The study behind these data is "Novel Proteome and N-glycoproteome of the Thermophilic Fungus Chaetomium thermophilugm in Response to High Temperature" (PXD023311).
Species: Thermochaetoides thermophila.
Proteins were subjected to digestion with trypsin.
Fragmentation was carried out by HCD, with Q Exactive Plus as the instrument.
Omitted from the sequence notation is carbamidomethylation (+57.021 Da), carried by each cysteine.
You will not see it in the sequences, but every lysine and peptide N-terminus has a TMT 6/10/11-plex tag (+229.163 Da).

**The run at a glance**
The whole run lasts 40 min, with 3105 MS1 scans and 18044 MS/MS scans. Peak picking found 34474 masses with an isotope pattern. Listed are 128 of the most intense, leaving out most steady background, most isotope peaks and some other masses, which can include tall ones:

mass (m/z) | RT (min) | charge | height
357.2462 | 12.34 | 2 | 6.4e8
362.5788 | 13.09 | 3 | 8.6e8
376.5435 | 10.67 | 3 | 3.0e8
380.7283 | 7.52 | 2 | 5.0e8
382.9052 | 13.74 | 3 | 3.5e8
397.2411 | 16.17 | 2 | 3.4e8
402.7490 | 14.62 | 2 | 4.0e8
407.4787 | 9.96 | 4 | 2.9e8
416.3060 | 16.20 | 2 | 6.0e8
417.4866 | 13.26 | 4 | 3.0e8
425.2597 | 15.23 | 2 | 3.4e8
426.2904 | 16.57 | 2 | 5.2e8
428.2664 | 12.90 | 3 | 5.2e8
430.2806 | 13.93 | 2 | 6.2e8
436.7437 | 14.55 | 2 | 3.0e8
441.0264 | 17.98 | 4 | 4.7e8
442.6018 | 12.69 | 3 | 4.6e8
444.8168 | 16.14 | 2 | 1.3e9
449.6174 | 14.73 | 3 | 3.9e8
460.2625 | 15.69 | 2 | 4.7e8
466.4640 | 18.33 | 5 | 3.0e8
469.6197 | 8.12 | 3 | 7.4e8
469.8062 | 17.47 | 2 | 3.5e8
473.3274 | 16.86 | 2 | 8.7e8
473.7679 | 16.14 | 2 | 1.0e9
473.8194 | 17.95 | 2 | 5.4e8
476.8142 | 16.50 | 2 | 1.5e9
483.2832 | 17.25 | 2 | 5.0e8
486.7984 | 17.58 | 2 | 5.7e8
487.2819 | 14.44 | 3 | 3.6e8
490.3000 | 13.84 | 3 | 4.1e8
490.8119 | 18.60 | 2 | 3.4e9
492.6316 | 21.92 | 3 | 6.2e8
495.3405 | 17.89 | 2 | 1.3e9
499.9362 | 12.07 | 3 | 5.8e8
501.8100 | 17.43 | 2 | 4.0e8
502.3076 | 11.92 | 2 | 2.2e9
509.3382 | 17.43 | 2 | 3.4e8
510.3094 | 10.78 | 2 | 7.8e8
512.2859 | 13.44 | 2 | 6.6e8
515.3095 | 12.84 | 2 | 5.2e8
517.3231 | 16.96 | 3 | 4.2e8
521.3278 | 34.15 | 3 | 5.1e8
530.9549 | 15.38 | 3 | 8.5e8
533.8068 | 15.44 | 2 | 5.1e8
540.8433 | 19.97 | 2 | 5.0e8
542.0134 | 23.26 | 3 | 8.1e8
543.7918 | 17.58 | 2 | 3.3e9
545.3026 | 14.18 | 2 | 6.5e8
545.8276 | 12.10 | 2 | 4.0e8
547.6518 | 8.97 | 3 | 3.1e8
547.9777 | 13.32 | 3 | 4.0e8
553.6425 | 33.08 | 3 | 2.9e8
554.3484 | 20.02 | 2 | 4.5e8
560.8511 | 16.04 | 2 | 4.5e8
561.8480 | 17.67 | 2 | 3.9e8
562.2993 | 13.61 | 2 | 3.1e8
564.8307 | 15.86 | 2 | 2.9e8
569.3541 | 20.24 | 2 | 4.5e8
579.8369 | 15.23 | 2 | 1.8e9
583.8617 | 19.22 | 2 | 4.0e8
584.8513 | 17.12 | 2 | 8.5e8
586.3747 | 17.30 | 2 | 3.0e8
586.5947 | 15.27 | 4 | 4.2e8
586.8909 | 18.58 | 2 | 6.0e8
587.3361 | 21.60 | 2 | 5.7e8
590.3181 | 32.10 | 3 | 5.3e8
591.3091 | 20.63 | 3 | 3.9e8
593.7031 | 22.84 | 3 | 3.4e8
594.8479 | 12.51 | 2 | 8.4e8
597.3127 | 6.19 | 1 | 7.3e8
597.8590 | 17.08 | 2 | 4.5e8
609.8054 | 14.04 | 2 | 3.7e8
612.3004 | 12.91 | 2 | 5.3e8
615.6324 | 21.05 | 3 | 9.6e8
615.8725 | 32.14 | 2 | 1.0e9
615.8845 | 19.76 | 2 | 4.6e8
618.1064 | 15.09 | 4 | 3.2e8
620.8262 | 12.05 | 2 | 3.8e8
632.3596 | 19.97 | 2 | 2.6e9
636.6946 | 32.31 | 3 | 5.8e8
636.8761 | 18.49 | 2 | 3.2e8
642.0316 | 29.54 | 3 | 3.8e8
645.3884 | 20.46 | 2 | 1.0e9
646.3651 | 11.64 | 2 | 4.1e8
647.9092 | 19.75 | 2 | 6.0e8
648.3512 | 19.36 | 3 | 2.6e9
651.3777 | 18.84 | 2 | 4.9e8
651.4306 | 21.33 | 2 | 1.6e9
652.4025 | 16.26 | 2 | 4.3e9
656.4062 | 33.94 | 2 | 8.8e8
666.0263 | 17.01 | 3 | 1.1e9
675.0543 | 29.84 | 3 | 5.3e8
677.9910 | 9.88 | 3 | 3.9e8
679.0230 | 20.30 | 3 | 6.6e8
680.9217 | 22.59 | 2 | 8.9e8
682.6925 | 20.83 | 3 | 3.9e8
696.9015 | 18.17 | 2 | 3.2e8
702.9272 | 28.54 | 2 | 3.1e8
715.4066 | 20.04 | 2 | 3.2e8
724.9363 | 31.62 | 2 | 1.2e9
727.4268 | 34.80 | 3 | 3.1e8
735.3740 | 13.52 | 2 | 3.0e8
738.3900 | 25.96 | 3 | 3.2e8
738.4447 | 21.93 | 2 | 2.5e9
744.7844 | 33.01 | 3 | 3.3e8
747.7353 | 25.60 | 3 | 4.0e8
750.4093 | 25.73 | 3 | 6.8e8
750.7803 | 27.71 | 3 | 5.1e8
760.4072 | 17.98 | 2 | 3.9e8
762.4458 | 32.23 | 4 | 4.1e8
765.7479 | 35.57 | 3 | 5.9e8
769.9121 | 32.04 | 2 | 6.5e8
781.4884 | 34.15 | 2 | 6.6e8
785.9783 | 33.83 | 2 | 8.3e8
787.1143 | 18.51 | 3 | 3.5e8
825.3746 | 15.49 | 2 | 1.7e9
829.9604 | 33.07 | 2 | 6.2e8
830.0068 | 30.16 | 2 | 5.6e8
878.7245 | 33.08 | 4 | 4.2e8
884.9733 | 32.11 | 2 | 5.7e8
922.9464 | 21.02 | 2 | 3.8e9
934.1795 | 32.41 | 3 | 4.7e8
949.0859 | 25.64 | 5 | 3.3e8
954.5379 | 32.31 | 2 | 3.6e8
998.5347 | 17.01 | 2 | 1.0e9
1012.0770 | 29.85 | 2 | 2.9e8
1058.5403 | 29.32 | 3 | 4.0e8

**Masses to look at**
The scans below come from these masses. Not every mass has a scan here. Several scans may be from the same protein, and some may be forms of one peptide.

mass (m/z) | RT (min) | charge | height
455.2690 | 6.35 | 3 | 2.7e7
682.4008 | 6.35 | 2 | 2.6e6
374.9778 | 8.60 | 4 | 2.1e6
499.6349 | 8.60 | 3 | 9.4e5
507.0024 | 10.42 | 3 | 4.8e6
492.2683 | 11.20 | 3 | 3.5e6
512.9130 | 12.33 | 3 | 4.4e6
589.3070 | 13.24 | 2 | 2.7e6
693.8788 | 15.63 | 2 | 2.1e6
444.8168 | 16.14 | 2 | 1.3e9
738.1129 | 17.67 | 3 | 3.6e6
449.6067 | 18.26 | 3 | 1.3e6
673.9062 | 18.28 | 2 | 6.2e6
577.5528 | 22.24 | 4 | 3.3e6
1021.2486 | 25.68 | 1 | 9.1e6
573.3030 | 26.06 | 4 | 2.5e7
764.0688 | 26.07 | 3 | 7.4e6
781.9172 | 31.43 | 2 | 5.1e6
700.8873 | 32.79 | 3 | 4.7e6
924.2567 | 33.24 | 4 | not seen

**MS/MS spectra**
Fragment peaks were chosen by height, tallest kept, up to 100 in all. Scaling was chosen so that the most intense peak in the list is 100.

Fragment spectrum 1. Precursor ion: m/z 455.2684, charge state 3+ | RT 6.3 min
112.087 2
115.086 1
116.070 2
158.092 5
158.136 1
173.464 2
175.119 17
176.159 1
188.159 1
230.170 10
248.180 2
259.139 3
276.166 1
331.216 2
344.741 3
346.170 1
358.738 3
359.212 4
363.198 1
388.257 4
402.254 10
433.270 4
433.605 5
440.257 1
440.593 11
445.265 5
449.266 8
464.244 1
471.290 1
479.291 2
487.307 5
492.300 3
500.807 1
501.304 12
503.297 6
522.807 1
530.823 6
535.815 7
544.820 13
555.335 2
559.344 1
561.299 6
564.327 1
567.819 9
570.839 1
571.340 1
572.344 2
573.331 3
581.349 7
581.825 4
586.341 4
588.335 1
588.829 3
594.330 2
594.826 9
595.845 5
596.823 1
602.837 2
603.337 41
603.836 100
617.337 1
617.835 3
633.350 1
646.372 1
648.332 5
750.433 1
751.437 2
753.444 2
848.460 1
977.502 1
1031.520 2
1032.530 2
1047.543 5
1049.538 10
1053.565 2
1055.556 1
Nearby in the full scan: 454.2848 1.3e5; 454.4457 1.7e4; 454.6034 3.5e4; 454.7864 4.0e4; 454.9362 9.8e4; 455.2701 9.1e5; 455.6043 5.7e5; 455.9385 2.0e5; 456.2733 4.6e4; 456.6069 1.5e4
Ion assignments:
175.119 y(1)
276.166 y(2)
363.198 y(3)
464.244 y(4)
561.299 y(5)
648.332 y(6)
503.297 y(7) 2+
359.212 b(1)
358.738 b(2) 2+
402.254 b(3) 2+
501.304 b(5) 2+
544.820 b(6) 2+
158.092 y(1)-NH3
259.139 y(2)-NH3
346.170 y(3)-NH3
492.300 b(5)-H2O 2+
535.815 b(6)-H2O 2+
586.341 b(7)-H2O 2+
331.216 a(1)
449.266 parent-H2O 3+
112.087 imm R-NH3
230.170 tag ion
Candidate peptides: {"EKSPTSTR": "99%"}
Protein: Putative pyridoxal phosphate binding protein (CTHT_0003130, G0RZJ0, Chaetomium thermophilum)

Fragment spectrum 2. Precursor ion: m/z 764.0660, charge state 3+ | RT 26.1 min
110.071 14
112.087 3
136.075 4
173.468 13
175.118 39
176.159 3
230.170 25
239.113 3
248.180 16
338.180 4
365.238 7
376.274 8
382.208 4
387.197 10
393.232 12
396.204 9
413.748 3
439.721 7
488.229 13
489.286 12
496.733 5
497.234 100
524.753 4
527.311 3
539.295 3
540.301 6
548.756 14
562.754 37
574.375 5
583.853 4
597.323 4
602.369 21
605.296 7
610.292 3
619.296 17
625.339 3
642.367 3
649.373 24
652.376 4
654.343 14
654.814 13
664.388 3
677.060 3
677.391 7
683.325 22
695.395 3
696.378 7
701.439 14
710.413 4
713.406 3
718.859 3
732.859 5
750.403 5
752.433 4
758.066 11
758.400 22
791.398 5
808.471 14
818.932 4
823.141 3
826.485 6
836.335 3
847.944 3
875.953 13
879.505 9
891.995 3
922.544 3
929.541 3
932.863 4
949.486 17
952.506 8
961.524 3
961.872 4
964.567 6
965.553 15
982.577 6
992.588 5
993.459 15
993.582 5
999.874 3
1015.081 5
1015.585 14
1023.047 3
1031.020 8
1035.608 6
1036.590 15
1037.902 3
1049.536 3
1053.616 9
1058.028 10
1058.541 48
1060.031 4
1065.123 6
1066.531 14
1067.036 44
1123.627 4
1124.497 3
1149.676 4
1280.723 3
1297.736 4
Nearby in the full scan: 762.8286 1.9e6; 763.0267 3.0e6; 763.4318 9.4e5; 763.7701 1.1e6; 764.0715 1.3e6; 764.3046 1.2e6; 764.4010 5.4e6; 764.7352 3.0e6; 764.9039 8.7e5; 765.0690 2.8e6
Ion assignments:
175.118 y(1)
387.197 y(3)
642.367 y(5)
713.406 y(6)
826.485 y(7)
413.748 y(7) 2+
982.577 y(9)
1053.616 y(10)
527.311 y(10) 2+
583.853 y(11) 2+
1297.736 y(12)
649.373 y(12) 2+
750.403 y(14) 2+
818.932 y(15) 2+
875.953 y(17) 2+
949.486 y(18) 2+
393.232 b(1)
540.301 b(2)
597.323 b(3)
654.343 b(4)
791.398 b(5)
396.204 b(5) 2+
439.721 b(6) 2+
993.459 b(7)
497.234 b(7) 2+
1124.497 b(8)
562.754 b(8) 2+
619.296 b(9) 2+
654.814 b(10) 2+
683.325 b(11) 2+
732.859 b(12) 2+
952.506 b(16) 2+
1058.541 b(18) 2+
625.339 y(5)-NH3
695.395 y(6)-H2O
696.378 y(6)-NH3
808.471 y(7)-H2O
964.567 y(9)-H2O
965.553 y(9)-NH3
1035.608 y(10)-H2O
1036.590 y(10)-NH3
1149.676 y(11)-NH3
488.229 b(7)-H2O 2+
610.292 b(9)-H2O 2+
1049.536 b(18)-H2O 2+
365.238 a(1)
758.066 parent-H2O 3+
758.400 parent-NH3 3+
110.071 imm H
112.087 imm R-NH3
136.075 imm Y
230.170 tag ion
Candidate peptides: {"YFGGHSDMLAGVLAVRPDR": "99%"}
Protein: Putative pyridoxal phosphate binding protein (CTHT_0003130, G0RZJ0, Chaetomium thermophilum)

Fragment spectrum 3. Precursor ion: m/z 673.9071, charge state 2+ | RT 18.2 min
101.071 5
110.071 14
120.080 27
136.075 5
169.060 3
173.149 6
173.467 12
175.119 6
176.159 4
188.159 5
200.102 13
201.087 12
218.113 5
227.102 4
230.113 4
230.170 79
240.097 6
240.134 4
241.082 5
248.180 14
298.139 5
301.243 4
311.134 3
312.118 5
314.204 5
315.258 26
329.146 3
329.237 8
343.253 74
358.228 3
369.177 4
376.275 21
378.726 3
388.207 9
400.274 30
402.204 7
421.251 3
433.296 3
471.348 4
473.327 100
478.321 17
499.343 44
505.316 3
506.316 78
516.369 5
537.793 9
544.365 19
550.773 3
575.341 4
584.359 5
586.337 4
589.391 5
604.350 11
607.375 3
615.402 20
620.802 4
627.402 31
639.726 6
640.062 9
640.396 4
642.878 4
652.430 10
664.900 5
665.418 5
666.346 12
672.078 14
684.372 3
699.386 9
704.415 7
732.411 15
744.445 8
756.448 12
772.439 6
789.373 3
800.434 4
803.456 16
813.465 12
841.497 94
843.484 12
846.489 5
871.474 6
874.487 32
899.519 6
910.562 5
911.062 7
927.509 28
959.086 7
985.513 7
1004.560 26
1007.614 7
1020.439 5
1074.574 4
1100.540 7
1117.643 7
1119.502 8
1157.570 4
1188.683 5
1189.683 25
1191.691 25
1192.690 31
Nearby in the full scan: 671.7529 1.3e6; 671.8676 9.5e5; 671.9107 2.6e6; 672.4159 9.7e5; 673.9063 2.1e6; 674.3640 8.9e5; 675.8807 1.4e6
Ion assignments:
376.275 y(1)
473.327 y(2)
544.365 y(3)
615.402 y(4)
744.445 y(5)
841.497 y(6)
421.251 y(6) 2+
1004.560 y(7)
343.253 b(1)
506.316 b(2)
732.411 b(4)
803.456 b(5)
874.487 b(6)
315.258 a(1)
478.321 a(2)
704.415 a(4)
846.489 a(6)
664.900 parent-H2O 2+
201.087 internal EA
227.102 internal PE
240.134 internal AAP
298.139 internal PEA
369.177 internal PEAA
136.075 imm Y
230.170 tag ion
Candidate peptides: {"LYPEAAPK": "99%"}
Protein: Peptidyl-prolyl cis-trans isomerase-like 1 (CTHT_0059490, G0SES0, Chaetomium thermophilum)

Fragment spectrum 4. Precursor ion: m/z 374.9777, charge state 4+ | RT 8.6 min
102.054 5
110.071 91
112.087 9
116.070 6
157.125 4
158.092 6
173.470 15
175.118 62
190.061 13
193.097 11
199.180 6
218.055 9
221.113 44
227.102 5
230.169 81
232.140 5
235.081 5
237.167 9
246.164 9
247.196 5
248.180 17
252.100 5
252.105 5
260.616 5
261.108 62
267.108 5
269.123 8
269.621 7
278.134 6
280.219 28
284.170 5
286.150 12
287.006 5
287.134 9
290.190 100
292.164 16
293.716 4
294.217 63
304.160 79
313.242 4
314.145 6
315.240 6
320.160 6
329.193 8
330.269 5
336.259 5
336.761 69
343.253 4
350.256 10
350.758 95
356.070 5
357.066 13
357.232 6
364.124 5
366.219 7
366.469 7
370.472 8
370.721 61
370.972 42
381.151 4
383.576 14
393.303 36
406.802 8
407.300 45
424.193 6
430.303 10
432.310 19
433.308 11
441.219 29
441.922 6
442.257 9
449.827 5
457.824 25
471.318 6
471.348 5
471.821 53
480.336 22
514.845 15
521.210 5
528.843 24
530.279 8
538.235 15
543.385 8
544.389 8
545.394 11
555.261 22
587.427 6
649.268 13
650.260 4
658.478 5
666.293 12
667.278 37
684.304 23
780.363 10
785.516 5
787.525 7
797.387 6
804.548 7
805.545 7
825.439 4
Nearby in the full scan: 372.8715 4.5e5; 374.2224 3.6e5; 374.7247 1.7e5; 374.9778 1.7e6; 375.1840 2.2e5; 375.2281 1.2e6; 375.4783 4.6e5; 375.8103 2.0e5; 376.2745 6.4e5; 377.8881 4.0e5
Ion assignments:
175.118 y(1)
304.160 y(2)
441.219 y(3)
221.113 y(3) 2+
555.261 y(4)
278.134 y(4) 2+
684.304 y(5)
797.387 y(6)
587.427 b(1)
294.217 b(1) 2+
350.758 b(2) 2+
407.300 b(3) 2+
471.821 b(4) 2+
528.843 b(5) 2+
158.092 y(1)-NH3
286.150 y(2)-H2O
287.134 y(2)-NH3
424.193 y(3)-NH3
538.235 y(4)-NH3
269.621 y(4)-NH3 2+
666.293 y(5)-H2O
667.278 y(5)-NH3
780.363 y(6)-NH3
370.472 parent-H2O 4+
370.721 parent-NH3 4+
267.108 internal HE
381.151 internal ENH
102.054 imm E
110.071 imm H
112.087 imm R-NH3
230.169 tag ion
370.972 parent-NH3 4+ 13C
Candidate peptides: {"KLIENHER": "99%"}
Protein: DUF3824 domain-containing protein (CTHT_0009960, G0S0G7, Chaetomium thermophilum)

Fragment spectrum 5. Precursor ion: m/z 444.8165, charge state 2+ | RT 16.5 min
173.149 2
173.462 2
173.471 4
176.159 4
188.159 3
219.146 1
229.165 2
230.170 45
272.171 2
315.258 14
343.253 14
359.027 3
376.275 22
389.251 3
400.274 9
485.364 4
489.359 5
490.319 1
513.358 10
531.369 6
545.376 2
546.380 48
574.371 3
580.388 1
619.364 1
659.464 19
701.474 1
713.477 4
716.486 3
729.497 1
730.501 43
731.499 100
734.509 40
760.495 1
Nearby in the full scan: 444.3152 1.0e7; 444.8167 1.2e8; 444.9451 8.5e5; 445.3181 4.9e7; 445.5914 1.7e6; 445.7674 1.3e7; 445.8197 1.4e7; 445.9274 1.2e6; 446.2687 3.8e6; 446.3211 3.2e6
Ion assignments: none made
Candidate peptides: no peptide assigned

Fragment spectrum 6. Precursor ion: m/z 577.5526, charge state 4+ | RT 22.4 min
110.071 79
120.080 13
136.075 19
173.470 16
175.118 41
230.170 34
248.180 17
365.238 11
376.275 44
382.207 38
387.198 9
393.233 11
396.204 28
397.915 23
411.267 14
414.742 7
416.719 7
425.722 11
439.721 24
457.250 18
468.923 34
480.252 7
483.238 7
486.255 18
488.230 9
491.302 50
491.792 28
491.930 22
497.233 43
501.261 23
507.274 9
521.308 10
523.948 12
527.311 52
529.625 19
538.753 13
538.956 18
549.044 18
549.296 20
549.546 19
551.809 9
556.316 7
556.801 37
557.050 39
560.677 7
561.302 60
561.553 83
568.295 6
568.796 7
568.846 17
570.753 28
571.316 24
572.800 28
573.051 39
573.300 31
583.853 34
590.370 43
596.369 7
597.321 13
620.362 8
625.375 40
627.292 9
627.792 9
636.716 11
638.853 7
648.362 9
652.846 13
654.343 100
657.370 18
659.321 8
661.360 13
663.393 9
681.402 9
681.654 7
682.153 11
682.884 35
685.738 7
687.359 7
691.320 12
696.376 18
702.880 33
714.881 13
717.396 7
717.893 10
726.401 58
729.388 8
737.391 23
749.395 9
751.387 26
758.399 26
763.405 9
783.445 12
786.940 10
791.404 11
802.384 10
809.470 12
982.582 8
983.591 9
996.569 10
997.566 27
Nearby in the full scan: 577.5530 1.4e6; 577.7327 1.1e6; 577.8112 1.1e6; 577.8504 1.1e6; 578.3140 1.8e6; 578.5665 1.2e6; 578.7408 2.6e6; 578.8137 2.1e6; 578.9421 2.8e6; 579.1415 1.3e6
Ion assignments:
175.118 y(1)
387.198 y(3)
982.582 y(9)
491.792 y(9) 2+
527.311 y(10) 2+
583.853 y(11) 2+
657.370 y(12) 2+
714.881 y(13) 2+
758.399 y(14) 2+
393.233 b(1)
597.321 b(3)
654.343 b(4)
791.404 b(5)
396.204 b(5) 2+
439.721 b(6) 2+
497.233 b(7) 2+
570.753 b(8) 2+
627.292 b(9) 2+
691.320 b(11) 2+
696.376 y(6)-NH3
625.375 y(12)-CH4SO 2+
648.362 y(12)-H2O 2+
682.884 y(13)-CH4SO 2+
726.401 y(14)-CH4SO 2+
749.395 y(14)-H2O 2+
488.230 b(7)-H2O 2+
365.238 a(1)
763.405 a(5)
561.302 parent-CH4SO 4+
572.800 parent-H2O 4+
573.051 parent-NH3 4+
110.071 imm H
120.080 imm F
136.075 imm Y
230.170 tag ion
561.553 parent-CH4SO 4+ 13C
573.300 parent-NH3 4+ 13C
627.792 b(9) 2+ 13C
983.591 y(9) 13C
Candidate peptides: {"YFGGHSDM[Oxidation]LAGVLAVRPDR picked at isotope +1": "99%"}
Protein: Putative pyridoxal phosphate binding protein (CTHT_0003130, G0RZJ0, Chaetomium thermophilum)

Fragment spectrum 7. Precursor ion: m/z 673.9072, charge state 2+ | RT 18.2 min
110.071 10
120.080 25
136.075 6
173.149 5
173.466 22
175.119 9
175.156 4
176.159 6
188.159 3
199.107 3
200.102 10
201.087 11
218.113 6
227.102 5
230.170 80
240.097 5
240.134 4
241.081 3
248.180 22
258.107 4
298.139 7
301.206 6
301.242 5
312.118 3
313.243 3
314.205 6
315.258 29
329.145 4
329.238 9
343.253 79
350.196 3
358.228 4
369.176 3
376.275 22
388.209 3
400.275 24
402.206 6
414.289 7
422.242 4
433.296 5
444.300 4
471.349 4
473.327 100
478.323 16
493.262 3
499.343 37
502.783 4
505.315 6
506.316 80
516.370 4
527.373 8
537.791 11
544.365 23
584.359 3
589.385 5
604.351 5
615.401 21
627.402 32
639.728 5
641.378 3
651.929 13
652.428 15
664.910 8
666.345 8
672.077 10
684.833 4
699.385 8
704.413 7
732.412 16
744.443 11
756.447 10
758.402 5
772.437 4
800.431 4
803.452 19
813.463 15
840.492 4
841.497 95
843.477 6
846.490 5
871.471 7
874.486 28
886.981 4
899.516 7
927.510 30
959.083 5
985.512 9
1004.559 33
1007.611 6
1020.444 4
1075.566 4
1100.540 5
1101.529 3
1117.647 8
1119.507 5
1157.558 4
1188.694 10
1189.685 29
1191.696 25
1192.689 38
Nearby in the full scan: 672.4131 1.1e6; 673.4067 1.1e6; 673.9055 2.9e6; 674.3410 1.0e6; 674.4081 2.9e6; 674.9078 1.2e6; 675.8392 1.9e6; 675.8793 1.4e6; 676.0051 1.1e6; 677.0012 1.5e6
The same precursor as scan 3 and at about the same time. Recurring here: that scan's b(6), y(1), y(2), y(3), y(4), y(5), y(6) and y(7).
Ion assignments:
376.275 y(1)
473.327 y(2)
544.365 y(3)
615.401 y(4)
744.443 y(5)
841.497 y(6)
1004.559 y(7)
502.783 y(7) 2+
343.253 b(1)
506.316 b(2)
732.412 b(4)
803.452 b(5)
874.486 b(6)
315.258 a(1)
478.323 a(2)
704.413 a(4)
846.490 a(6)
199.107 internal PE-CO
201.087 internal EA
227.102 internal PE
240.134 internal AAP
298.139 internal PEA
369.176 internal PEAA
136.075 imm Y
230.170 tag ion
Candidate peptides: {"LYPEAAPK": "99%"}
Protein: Peptidyl-prolyl cis-trans isomerase-like 1 (CTHT_0059490, G0SES0, Chaetomium thermophilum)

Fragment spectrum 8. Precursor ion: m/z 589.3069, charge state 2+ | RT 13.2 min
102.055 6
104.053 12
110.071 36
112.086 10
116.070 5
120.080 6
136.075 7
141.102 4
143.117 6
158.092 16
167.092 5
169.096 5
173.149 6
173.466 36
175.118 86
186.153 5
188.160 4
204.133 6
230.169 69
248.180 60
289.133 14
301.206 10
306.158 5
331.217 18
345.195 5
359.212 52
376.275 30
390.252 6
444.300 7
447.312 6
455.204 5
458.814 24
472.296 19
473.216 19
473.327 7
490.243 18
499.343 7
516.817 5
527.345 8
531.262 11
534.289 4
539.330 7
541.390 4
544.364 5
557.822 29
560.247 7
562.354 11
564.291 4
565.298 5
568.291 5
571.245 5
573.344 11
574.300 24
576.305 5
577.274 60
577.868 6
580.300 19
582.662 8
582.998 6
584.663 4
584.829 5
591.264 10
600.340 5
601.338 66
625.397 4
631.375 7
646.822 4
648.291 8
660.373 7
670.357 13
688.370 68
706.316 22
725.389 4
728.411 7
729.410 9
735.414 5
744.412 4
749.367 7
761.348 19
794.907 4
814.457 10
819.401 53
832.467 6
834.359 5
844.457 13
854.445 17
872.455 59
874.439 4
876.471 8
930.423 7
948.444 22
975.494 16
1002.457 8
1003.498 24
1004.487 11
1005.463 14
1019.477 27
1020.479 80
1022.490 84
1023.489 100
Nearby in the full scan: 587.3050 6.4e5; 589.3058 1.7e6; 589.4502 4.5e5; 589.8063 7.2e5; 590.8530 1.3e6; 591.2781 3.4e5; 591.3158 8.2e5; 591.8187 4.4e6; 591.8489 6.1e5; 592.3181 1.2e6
Ion assignments:
175.118 y(1)
306.158 y(2)
490.243 y(4)
577.274 y(5)
706.316 y(6)
819.401 y(7)
359.212 b(1)
472.296 b(2)
601.338 b(3)
688.370 b(4)
872.455 b(6)
1003.498 b(7)
158.092 y(1)-NH3
289.133 y(2)-NH3
473.216 y(4)-NH3
560.247 y(5)-NH3
670.357 b(4)-H2O
854.445 b(6)-H2O
331.217 a(1)
444.300 a(2)
573.344 a(3)
660.373 a(4)
844.457 a(6)
975.494 a(7)
580.300 parent-H2O 2+
102.055 imm E
104.053 imm M
112.086 imm R-NH3
230.169 tag ion
Candidate peptides: {"EIESPSMR": "99%"}
Protein: Peptidyl-prolyl cis-trans isomerase-like 1 (CTHT_0059490, G0SES0, Chaetomium thermophilum)

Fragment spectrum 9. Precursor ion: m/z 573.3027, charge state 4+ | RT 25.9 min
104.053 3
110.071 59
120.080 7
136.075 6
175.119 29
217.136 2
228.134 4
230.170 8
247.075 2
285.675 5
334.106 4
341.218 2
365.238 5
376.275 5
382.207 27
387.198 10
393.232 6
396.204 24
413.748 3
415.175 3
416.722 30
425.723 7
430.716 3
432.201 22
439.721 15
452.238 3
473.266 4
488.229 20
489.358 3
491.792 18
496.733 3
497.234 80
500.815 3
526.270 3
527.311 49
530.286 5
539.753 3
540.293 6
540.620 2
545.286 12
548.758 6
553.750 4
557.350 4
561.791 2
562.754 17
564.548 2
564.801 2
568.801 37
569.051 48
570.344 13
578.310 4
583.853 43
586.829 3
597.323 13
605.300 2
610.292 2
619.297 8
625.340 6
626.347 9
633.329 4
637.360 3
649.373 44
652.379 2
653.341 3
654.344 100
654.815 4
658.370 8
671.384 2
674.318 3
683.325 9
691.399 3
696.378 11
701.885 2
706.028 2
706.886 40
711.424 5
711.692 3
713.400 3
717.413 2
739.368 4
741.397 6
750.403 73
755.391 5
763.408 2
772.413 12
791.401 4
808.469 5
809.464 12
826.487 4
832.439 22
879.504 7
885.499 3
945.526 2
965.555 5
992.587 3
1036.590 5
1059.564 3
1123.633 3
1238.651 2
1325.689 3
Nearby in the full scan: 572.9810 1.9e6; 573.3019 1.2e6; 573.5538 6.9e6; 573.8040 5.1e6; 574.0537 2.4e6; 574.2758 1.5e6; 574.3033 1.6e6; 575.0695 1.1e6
The same neutral mass as scan 2, in a different charge state and at about the same time. Recurring here: scan 2's y(3), y(6), y(7), y(7) 2+, y(10) 2+, y(11) 2+, y(12) 2+ and y(14) 2+.
Ion assignments:
175.119 y(1)
387.198 y(3)
713.400 y(6)
826.487 y(7)
413.748 y(7) 2+
491.792 y(9) 2+
527.311 y(10) 2+
583.853 y(11) 2+
649.373 y(12) 2+
706.886 y(13) 2+
750.403 y(14) 2+
633.329 y(18) 3+
393.232 b(1)
597.323 b(3)
654.344 b(4)
791.401 b(5)
396.204 b(5) 2+
439.721 b(6) 2+
497.234 b(7) 2+
562.754 b(8) 2+
619.297 b(9) 2+
654.815 b(10) 2+
683.325 b(11) 2+
706.028 b(18) 3+
526.270 y(4)-NH3
625.340 y(5)-NH3
696.378 y(6)-NH3
808.469 y(7)-H2O
809.464 y(7)-NH3
965.555 y(9)-NH3
1036.590 y(10)-NH3
741.397 y(14)-H2O 2+
430.716 b(6)-H2O 2+
488.229 b(7)-H2O 2+
553.750 b(8)-H2O 2+
610.292 b(9)-H2O 2+
674.318 b(11)-H2O 2+
365.238 a(1)
626.347 a(4)
763.408 a(5)
568.801 parent-H2O 4+
569.051 parent-NH3 4+
228.134 internal AGV
247.075 internal DM
334.106 internal SDM
341.218 internal LAGV
104.053 imm M
110.071 imm H
120.080 imm F
136.075 imm Y
230.170 tag ion
Candidate peptides: {"YFGGHSDMLAGVLAVRPDR": "99%"}
Protein: Putative pyridoxal phosphate binding protein (CTHT_0003130, G0RZJ0, Chaetomium thermophilum)

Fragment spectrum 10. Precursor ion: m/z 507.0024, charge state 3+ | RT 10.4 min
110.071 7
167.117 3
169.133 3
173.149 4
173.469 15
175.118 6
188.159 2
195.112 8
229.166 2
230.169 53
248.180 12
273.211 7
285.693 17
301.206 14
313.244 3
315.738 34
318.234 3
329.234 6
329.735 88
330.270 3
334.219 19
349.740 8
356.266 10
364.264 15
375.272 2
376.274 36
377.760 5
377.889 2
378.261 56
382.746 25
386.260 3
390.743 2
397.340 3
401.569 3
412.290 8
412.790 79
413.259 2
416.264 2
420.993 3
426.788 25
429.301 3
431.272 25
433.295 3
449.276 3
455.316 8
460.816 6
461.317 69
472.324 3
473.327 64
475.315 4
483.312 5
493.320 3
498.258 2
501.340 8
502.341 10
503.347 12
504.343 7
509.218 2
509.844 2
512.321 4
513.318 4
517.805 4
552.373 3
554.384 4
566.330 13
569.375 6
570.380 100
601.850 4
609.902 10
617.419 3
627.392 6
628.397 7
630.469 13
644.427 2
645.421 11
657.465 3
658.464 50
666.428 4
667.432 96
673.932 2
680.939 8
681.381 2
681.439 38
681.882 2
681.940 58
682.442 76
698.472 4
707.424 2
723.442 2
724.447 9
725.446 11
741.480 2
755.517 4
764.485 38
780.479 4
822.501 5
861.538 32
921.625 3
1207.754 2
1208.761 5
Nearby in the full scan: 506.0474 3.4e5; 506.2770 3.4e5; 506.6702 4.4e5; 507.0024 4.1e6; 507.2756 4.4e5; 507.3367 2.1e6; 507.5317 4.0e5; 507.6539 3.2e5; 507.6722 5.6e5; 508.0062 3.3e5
Ion assignments:
376.274 y(1)
473.327 y(2)
570.380 y(3)
285.693 y(3) 2+
667.432 y(4)
334.219 y(4) 2+
764.485 y(5)
382.746 y(5) 2+
861.538 y(6)
431.272 y(6) 2+
609.902 y(7) 2+
301.206 b(1)
658.464 b(2)
329.735 b(2) 2+
755.517 b(3)
378.261 b(3) 2+
426.788 b(4) 2+
475.315 b(5) 2+
455.316 y(2)-H2O
552.373 y(3)-H2O
273.211 a(1)
630.469 a(2)
167.117 internal PP-CO
195.112 internal PP
230.169 tag ion
Candidate peptides: {"AKPPPPPK": "99%"}
Protein: TOG domain-containing protein (CTHT_0020330, G0S3A7, Chaetomium thermophilum)

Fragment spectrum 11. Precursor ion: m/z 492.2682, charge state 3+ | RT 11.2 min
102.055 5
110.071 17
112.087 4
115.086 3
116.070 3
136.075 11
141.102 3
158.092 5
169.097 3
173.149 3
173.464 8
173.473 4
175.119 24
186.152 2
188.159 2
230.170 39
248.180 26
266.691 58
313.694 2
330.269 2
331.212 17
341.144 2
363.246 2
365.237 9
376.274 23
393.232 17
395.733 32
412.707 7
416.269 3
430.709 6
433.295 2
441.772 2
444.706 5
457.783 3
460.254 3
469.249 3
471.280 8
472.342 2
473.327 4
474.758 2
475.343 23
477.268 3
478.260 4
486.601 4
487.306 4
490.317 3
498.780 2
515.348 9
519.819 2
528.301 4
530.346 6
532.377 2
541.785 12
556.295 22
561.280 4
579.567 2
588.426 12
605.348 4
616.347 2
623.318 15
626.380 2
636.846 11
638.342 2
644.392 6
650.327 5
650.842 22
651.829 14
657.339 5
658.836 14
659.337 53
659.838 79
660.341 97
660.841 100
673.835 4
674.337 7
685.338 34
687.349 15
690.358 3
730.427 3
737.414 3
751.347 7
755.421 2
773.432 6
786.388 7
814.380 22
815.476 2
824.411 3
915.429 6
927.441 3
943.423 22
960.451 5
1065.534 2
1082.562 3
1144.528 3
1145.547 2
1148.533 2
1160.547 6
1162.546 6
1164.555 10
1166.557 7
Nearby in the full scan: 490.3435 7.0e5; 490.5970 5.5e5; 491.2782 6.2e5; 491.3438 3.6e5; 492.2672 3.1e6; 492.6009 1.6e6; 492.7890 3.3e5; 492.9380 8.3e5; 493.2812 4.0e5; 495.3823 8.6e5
Ion assignments:
175.119 y(1)
532.377 y(2)
266.691 y(2) 2+
331.212 y(3) 2+
395.733 y(4) 2+
460.254 y(5) 2+
1082.562 y(6)
541.785 y(6) 2+
393.232 b(1)
556.295 b(2)
685.338 b(3)
814.380 b(4)
943.423 b(5)
650.842 b(6) 2+
158.092 y(1)-NH3
515.348 y(2)-NH3
644.392 y(3)-NH3
773.432 y(4)-NH3
1065.534 y(6)-NH3
365.237 a(1)
528.301 a(2)
657.339 a(3)
786.388 a(4)
915.429 a(5)
616.347 internal EEK
102.055 imm E
112.087 imm R-NH3
136.075 imm Y
230.170 tag ion
Candidate peptides: {"YYEEEKR": "99%"}
Protein: DUF3824 domain-containing protein (CTHT_0009960, G0S0G7, Chaetomium thermophilum)

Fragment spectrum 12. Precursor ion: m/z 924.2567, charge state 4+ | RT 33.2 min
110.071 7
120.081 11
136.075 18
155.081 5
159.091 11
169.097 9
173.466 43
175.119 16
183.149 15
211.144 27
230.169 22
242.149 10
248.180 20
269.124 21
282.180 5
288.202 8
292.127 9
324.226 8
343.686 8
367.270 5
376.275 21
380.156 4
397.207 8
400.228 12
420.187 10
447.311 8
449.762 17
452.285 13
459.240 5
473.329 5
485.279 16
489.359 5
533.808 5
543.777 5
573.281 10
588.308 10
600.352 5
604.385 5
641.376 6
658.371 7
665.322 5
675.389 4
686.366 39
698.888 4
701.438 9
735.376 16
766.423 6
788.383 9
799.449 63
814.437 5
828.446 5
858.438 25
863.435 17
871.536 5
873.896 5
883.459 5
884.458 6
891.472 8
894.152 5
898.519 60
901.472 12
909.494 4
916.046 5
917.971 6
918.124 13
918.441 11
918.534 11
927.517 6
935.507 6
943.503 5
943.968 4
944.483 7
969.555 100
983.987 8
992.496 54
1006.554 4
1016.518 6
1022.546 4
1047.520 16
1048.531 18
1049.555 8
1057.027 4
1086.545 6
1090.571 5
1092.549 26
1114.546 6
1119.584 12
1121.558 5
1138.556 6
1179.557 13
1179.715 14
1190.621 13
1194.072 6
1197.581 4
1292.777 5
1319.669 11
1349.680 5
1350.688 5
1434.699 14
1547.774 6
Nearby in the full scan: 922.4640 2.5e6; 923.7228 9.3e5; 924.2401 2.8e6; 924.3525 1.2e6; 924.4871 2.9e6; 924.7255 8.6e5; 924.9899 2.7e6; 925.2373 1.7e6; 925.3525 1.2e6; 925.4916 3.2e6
Ion assignments: none made
Candidate peptides: unidentified

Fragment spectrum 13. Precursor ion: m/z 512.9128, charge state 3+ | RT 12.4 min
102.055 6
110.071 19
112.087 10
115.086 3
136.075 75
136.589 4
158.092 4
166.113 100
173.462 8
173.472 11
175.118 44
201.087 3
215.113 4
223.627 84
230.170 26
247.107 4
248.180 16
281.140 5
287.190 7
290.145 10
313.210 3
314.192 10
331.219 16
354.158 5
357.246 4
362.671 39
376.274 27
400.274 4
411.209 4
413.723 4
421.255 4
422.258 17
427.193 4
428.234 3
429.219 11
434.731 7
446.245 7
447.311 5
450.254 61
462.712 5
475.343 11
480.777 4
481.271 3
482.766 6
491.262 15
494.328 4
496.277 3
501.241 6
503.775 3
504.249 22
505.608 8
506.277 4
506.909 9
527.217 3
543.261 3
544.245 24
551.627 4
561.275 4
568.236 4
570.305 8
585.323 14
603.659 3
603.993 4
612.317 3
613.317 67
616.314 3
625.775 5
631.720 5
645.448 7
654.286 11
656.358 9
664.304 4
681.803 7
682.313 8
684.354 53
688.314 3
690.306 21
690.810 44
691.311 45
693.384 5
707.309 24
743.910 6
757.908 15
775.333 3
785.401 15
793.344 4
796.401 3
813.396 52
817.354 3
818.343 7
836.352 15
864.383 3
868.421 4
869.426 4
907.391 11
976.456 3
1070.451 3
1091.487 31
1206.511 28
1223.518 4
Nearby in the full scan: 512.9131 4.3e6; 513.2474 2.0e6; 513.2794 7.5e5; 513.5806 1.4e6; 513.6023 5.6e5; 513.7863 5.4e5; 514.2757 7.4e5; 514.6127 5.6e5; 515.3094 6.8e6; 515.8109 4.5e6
Ion assignments:
175.118 y(1)
331.219 y(2)
166.113 y(2) 2+
446.245 y(3)
223.627 y(3) 2+
561.275 y(4)
281.140 y(4) 2+
362.671 y(5) 2+
427.193 y(6) 2+
462.712 y(7) 2+
544.245 y(8) 2+
625.775 y(9) 2+
287.190 b(1)
450.254 b(2)
613.317 b(3)
684.354 b(4)
813.396 b(5)
976.456 b(6)
1091.487 b(7)
1206.511 b(8)
681.803 b(9) 2+
158.092 y(1)-NH3
313.210 y(2)-H2O
314.192 y(2)-NH3
428.234 y(3)-H2O
429.219 y(3)-NH3
215.113 y(3)-NH3 2+
543.261 y(4)-H2O
707.309 y(5)-NH3
354.158 y(5)-NH3 2+
836.352 y(6)-NH3
907.391 y(7)-NH3
1070.451 y(8)-NH3
422.258 a(2)
585.323 a(3)
656.358 a(4)
785.401 a(5)
506.909 parent-H2O 3+
201.087 internal AE
102.055 imm E
112.087 imm R-NH3
136.075 imm Y
230.170 tag ion
Candidate peptides: {"GYYAEYDDRR": "99%"}
Protein: DUF3824 domain-containing protein (CTHT_0009960, G0S0G7, Chaetomium thermophilum)

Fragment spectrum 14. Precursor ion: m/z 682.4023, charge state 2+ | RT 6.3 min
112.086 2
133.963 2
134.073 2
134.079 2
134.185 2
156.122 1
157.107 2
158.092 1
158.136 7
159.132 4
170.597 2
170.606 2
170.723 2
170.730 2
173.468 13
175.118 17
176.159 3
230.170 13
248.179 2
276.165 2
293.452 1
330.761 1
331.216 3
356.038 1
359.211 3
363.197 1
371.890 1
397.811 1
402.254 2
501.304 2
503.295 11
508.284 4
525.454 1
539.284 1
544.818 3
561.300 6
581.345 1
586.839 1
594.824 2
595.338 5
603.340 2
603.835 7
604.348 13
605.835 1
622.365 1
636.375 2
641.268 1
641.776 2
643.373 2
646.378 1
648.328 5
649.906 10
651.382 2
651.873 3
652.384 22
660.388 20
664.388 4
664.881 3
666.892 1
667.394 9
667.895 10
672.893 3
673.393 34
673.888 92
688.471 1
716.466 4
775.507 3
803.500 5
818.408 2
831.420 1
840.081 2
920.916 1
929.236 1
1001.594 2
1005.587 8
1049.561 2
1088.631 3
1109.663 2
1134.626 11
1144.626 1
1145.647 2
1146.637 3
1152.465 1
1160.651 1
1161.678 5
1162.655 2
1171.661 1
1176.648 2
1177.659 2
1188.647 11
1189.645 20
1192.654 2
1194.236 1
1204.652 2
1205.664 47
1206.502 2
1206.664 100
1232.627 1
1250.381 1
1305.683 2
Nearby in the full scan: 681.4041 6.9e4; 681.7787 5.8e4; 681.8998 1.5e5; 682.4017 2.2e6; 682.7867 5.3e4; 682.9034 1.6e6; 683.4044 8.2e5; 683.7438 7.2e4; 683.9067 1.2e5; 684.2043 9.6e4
Same neutral mass as scan 1, at another charge and at about the same time. Shared peaks include that scan's b(5) 2+, b(6) 2+, y(1), y(2), y(3), y(5), y(6) and y(7) 2+.
Ion assignments:
175.118 y(1)
276.165 y(2)
363.197 y(3)
561.300 y(5)
648.328 y(6)
1005.587 y(7)
503.295 y(7) 2+
359.211 b(1)
716.466 b(2)
803.500 b(3)
1001.594 b(5)
501.304 b(5) 2+
1088.631 b(6)
544.818 b(6) 2+
595.338 b(7) 2+
157.107 y(1)-H2O
158.092 y(1)-NH3
1171.661 b(7)-H2O
331.216 a(1)
688.471 a(2)
775.507 a(3)
673.393 parent-H2O 2+
673.888 parent-NH3 2+
112.086 imm R-NH3
230.170 tag ion
Candidate peptides: {"EKSPTSTR": "99%"}
Protein: Putative pyridoxal phosphate binding protein (CTHT_0003130, G0RZJ0, Chaetomium thermophilum)

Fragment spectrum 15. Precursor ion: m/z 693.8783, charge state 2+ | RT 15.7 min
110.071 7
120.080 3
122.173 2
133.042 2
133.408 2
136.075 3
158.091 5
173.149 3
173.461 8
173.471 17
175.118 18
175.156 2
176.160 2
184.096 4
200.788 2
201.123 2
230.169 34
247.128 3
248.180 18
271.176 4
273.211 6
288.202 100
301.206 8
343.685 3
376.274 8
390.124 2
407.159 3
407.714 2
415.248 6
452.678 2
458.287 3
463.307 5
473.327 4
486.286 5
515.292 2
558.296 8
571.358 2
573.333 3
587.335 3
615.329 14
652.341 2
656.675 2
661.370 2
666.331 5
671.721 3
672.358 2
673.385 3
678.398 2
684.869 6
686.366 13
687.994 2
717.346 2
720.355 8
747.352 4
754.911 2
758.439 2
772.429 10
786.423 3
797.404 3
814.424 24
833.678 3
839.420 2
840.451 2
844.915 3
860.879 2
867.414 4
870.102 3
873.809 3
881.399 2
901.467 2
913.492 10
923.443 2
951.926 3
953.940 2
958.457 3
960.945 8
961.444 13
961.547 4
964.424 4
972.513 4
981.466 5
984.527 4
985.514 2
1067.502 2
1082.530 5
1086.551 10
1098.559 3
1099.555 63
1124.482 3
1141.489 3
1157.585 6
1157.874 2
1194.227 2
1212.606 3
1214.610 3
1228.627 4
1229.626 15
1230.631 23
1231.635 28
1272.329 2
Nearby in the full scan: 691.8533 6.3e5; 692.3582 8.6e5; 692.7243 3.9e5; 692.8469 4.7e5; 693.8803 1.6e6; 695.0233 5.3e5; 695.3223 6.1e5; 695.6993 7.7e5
Ion assignments:
175.118 y(1)
288.202 y(2)
573.333 y(5)
772.429 y(7)
901.467 y(8)
972.513 y(9)
1086.551 y(10)
301.206 b(1)
415.248 b(2)
486.286 b(3)
615.329 b(4)
686.366 b(5)
814.424 b(6)
913.492 b(7)
984.527 b(8)
1099.555 b(9)
158.091 y(1)-NH3
271.176 y(2)-NH3
797.404 b(6)-NH3
1082.530 b(9)-NH3
273.211 a(1)
458.287 a(3)
587.335 a(4)
786.423 a(6)
684.869 parent-H2O 2+
230.169 tag ion
Candidate peptides: {"ANAEAQVADLR": "99%"}
Protein: Putative myosin type-2 heavy chain protein (CTHT_0014930, G0S1V2, Chaetomium thermophilum)

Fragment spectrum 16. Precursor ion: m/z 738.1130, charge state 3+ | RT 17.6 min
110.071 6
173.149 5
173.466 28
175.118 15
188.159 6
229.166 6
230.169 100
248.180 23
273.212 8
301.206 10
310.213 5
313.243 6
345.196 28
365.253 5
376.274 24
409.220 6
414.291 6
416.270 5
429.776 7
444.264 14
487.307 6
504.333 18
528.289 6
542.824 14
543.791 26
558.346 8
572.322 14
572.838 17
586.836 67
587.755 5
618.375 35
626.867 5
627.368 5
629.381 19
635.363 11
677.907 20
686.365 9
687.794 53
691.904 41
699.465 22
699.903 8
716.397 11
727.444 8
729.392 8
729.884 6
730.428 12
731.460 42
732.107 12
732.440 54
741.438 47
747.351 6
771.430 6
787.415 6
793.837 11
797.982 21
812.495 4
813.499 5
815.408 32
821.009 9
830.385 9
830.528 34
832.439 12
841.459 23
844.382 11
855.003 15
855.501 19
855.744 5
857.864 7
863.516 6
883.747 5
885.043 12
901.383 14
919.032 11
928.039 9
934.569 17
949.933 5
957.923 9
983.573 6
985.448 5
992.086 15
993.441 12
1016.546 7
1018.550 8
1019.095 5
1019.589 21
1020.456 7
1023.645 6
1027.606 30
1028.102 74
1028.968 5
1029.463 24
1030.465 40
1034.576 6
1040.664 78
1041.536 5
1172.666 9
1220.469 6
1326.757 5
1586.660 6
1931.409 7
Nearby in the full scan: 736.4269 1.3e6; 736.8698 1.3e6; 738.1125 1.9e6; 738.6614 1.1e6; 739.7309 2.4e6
Ion assignments:
376.274 y(1)
504.333 y(2)
618.375 y(3)
731.460 y(4)
830.528 y(5)
1040.664 y(7)
699.465 y(8) 2+
821.009 y(10) 2+
885.043 y(11) 2+
934.569 y(12) 2+
345.196 b(1)
444.264 b(2)
572.322 b(3)
686.365 b(4)
815.408 b(5)
1172.666 b(6)
586.836 b(6) 2+
635.363 b(7) 2+
691.904 b(8) 2+
741.438 b(9) 2+
797.982 b(10) 2+
855.003 b(11) 2+
919.032 b(12) 2+
487.307 y(2)-NH3
813.499 y(5)-NH3
1023.645 y(7)-NH3
812.495 y(10)-NH3 2+
416.270 a(2)
787.415 a(5)
732.107 parent-H2O 3+
732.440 parent-NH3 3+
310.213 internal PIV
230.169 tag ion
855.501 b(11) 2+ 13C
Candidate peptides: {"DVQNEKPIVLNQK": "99%"}
Protein: Peptidyl-prolyl cis-trans isomerase-like 1 (CTHT_0059490, G0SES0, Chaetomium thermophilum)

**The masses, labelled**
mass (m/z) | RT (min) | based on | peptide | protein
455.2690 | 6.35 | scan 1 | EKSPTSTR | Putative pyridoxal phosphate binding protein (G0RZJ0)
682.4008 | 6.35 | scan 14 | EKSPTSTR | Putative pyridoxal phosphate binding protein (G0RZJ0)
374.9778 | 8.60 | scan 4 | KLIENHER | DUF3824 domain-containing protein (G0S0G7)
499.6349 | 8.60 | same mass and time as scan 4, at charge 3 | KLIENHER | DUF3824 domain-containing protein (G0S0G7)
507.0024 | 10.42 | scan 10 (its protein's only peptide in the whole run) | AKPPPPPK | TOG domain-containing protein (G0S3A7) (rests on one peptide)
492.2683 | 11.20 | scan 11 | YYEEEKR | DUF3824 domain-containing protein (G0S0G7)
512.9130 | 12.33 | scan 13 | GYYAEYDDRR | DUF3824 domain-containing protein (G0S0G7)
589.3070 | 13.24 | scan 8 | EIESPSMR | Peptidyl-prolyl cis-trans isomerase-like 1 (G0SES0)
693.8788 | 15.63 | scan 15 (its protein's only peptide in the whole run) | ANAEAQVADLR | Putative myosin type-2 heavy chain protein (G0S1V2) (rests on one peptide)
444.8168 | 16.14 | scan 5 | unknown | -
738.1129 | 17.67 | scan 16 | DVQNEKPIVLNQK | Peptidyl-prolyl cis-trans isomerase-like 1 (G0SES0)
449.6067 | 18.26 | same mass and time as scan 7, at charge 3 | LYPEAAPK | Peptidyl-prolyl cis-trans isomerase-like 1 (G0SES0)
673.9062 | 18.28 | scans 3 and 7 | LYPEAAPK | Peptidyl-prolyl cis-trans isomerase-like 1 (G0SES0)
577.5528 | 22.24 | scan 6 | YFGGHSDM[Oxidation]LAGVLAVRPDR picked at isotope +1 | Putative pyridoxal phosphate binding protein (G0RZJ0)
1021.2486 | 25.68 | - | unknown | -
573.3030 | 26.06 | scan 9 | YFGGHSDMLAGVLAVRPDR | Putative pyridoxal phosphate binding protein (G0RZJ0)
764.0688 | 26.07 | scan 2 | YFGGHSDMLAGVLAVRPDR | Putative pyridoxal phosphate binding protein (G0RZJ0)
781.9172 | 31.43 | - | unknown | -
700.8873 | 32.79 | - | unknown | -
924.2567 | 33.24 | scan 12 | unknown | -

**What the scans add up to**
- Scans 1, 2, 6, 9 and 14: 2 peptides of Putative pyridoxal phosphate binding protein (CTHT_0003130, G0RZJ0, Chaetomium thermophilum). These scans cover residues 86-93 and 228-246 of its 420 residues.
- Scans 3, 7, 8 and 16: 3 peptides of Peptidyl-prolyl cis-trans isomerase-like 1 (CTHT_0059490, G0SES0, Chaetomium thermophilum). These scans cover residues 341-348, 455-467 and 493-500 of its 630 residues.
- Scans 4, 11 and 13: 3 peptides of DUF3824 domain-containing protein (CTHT_0009960, G0S0G7, Chaetomium thermophilum). These scans cover residues 85-94, 115-121 and 419-426 of its 750 residues.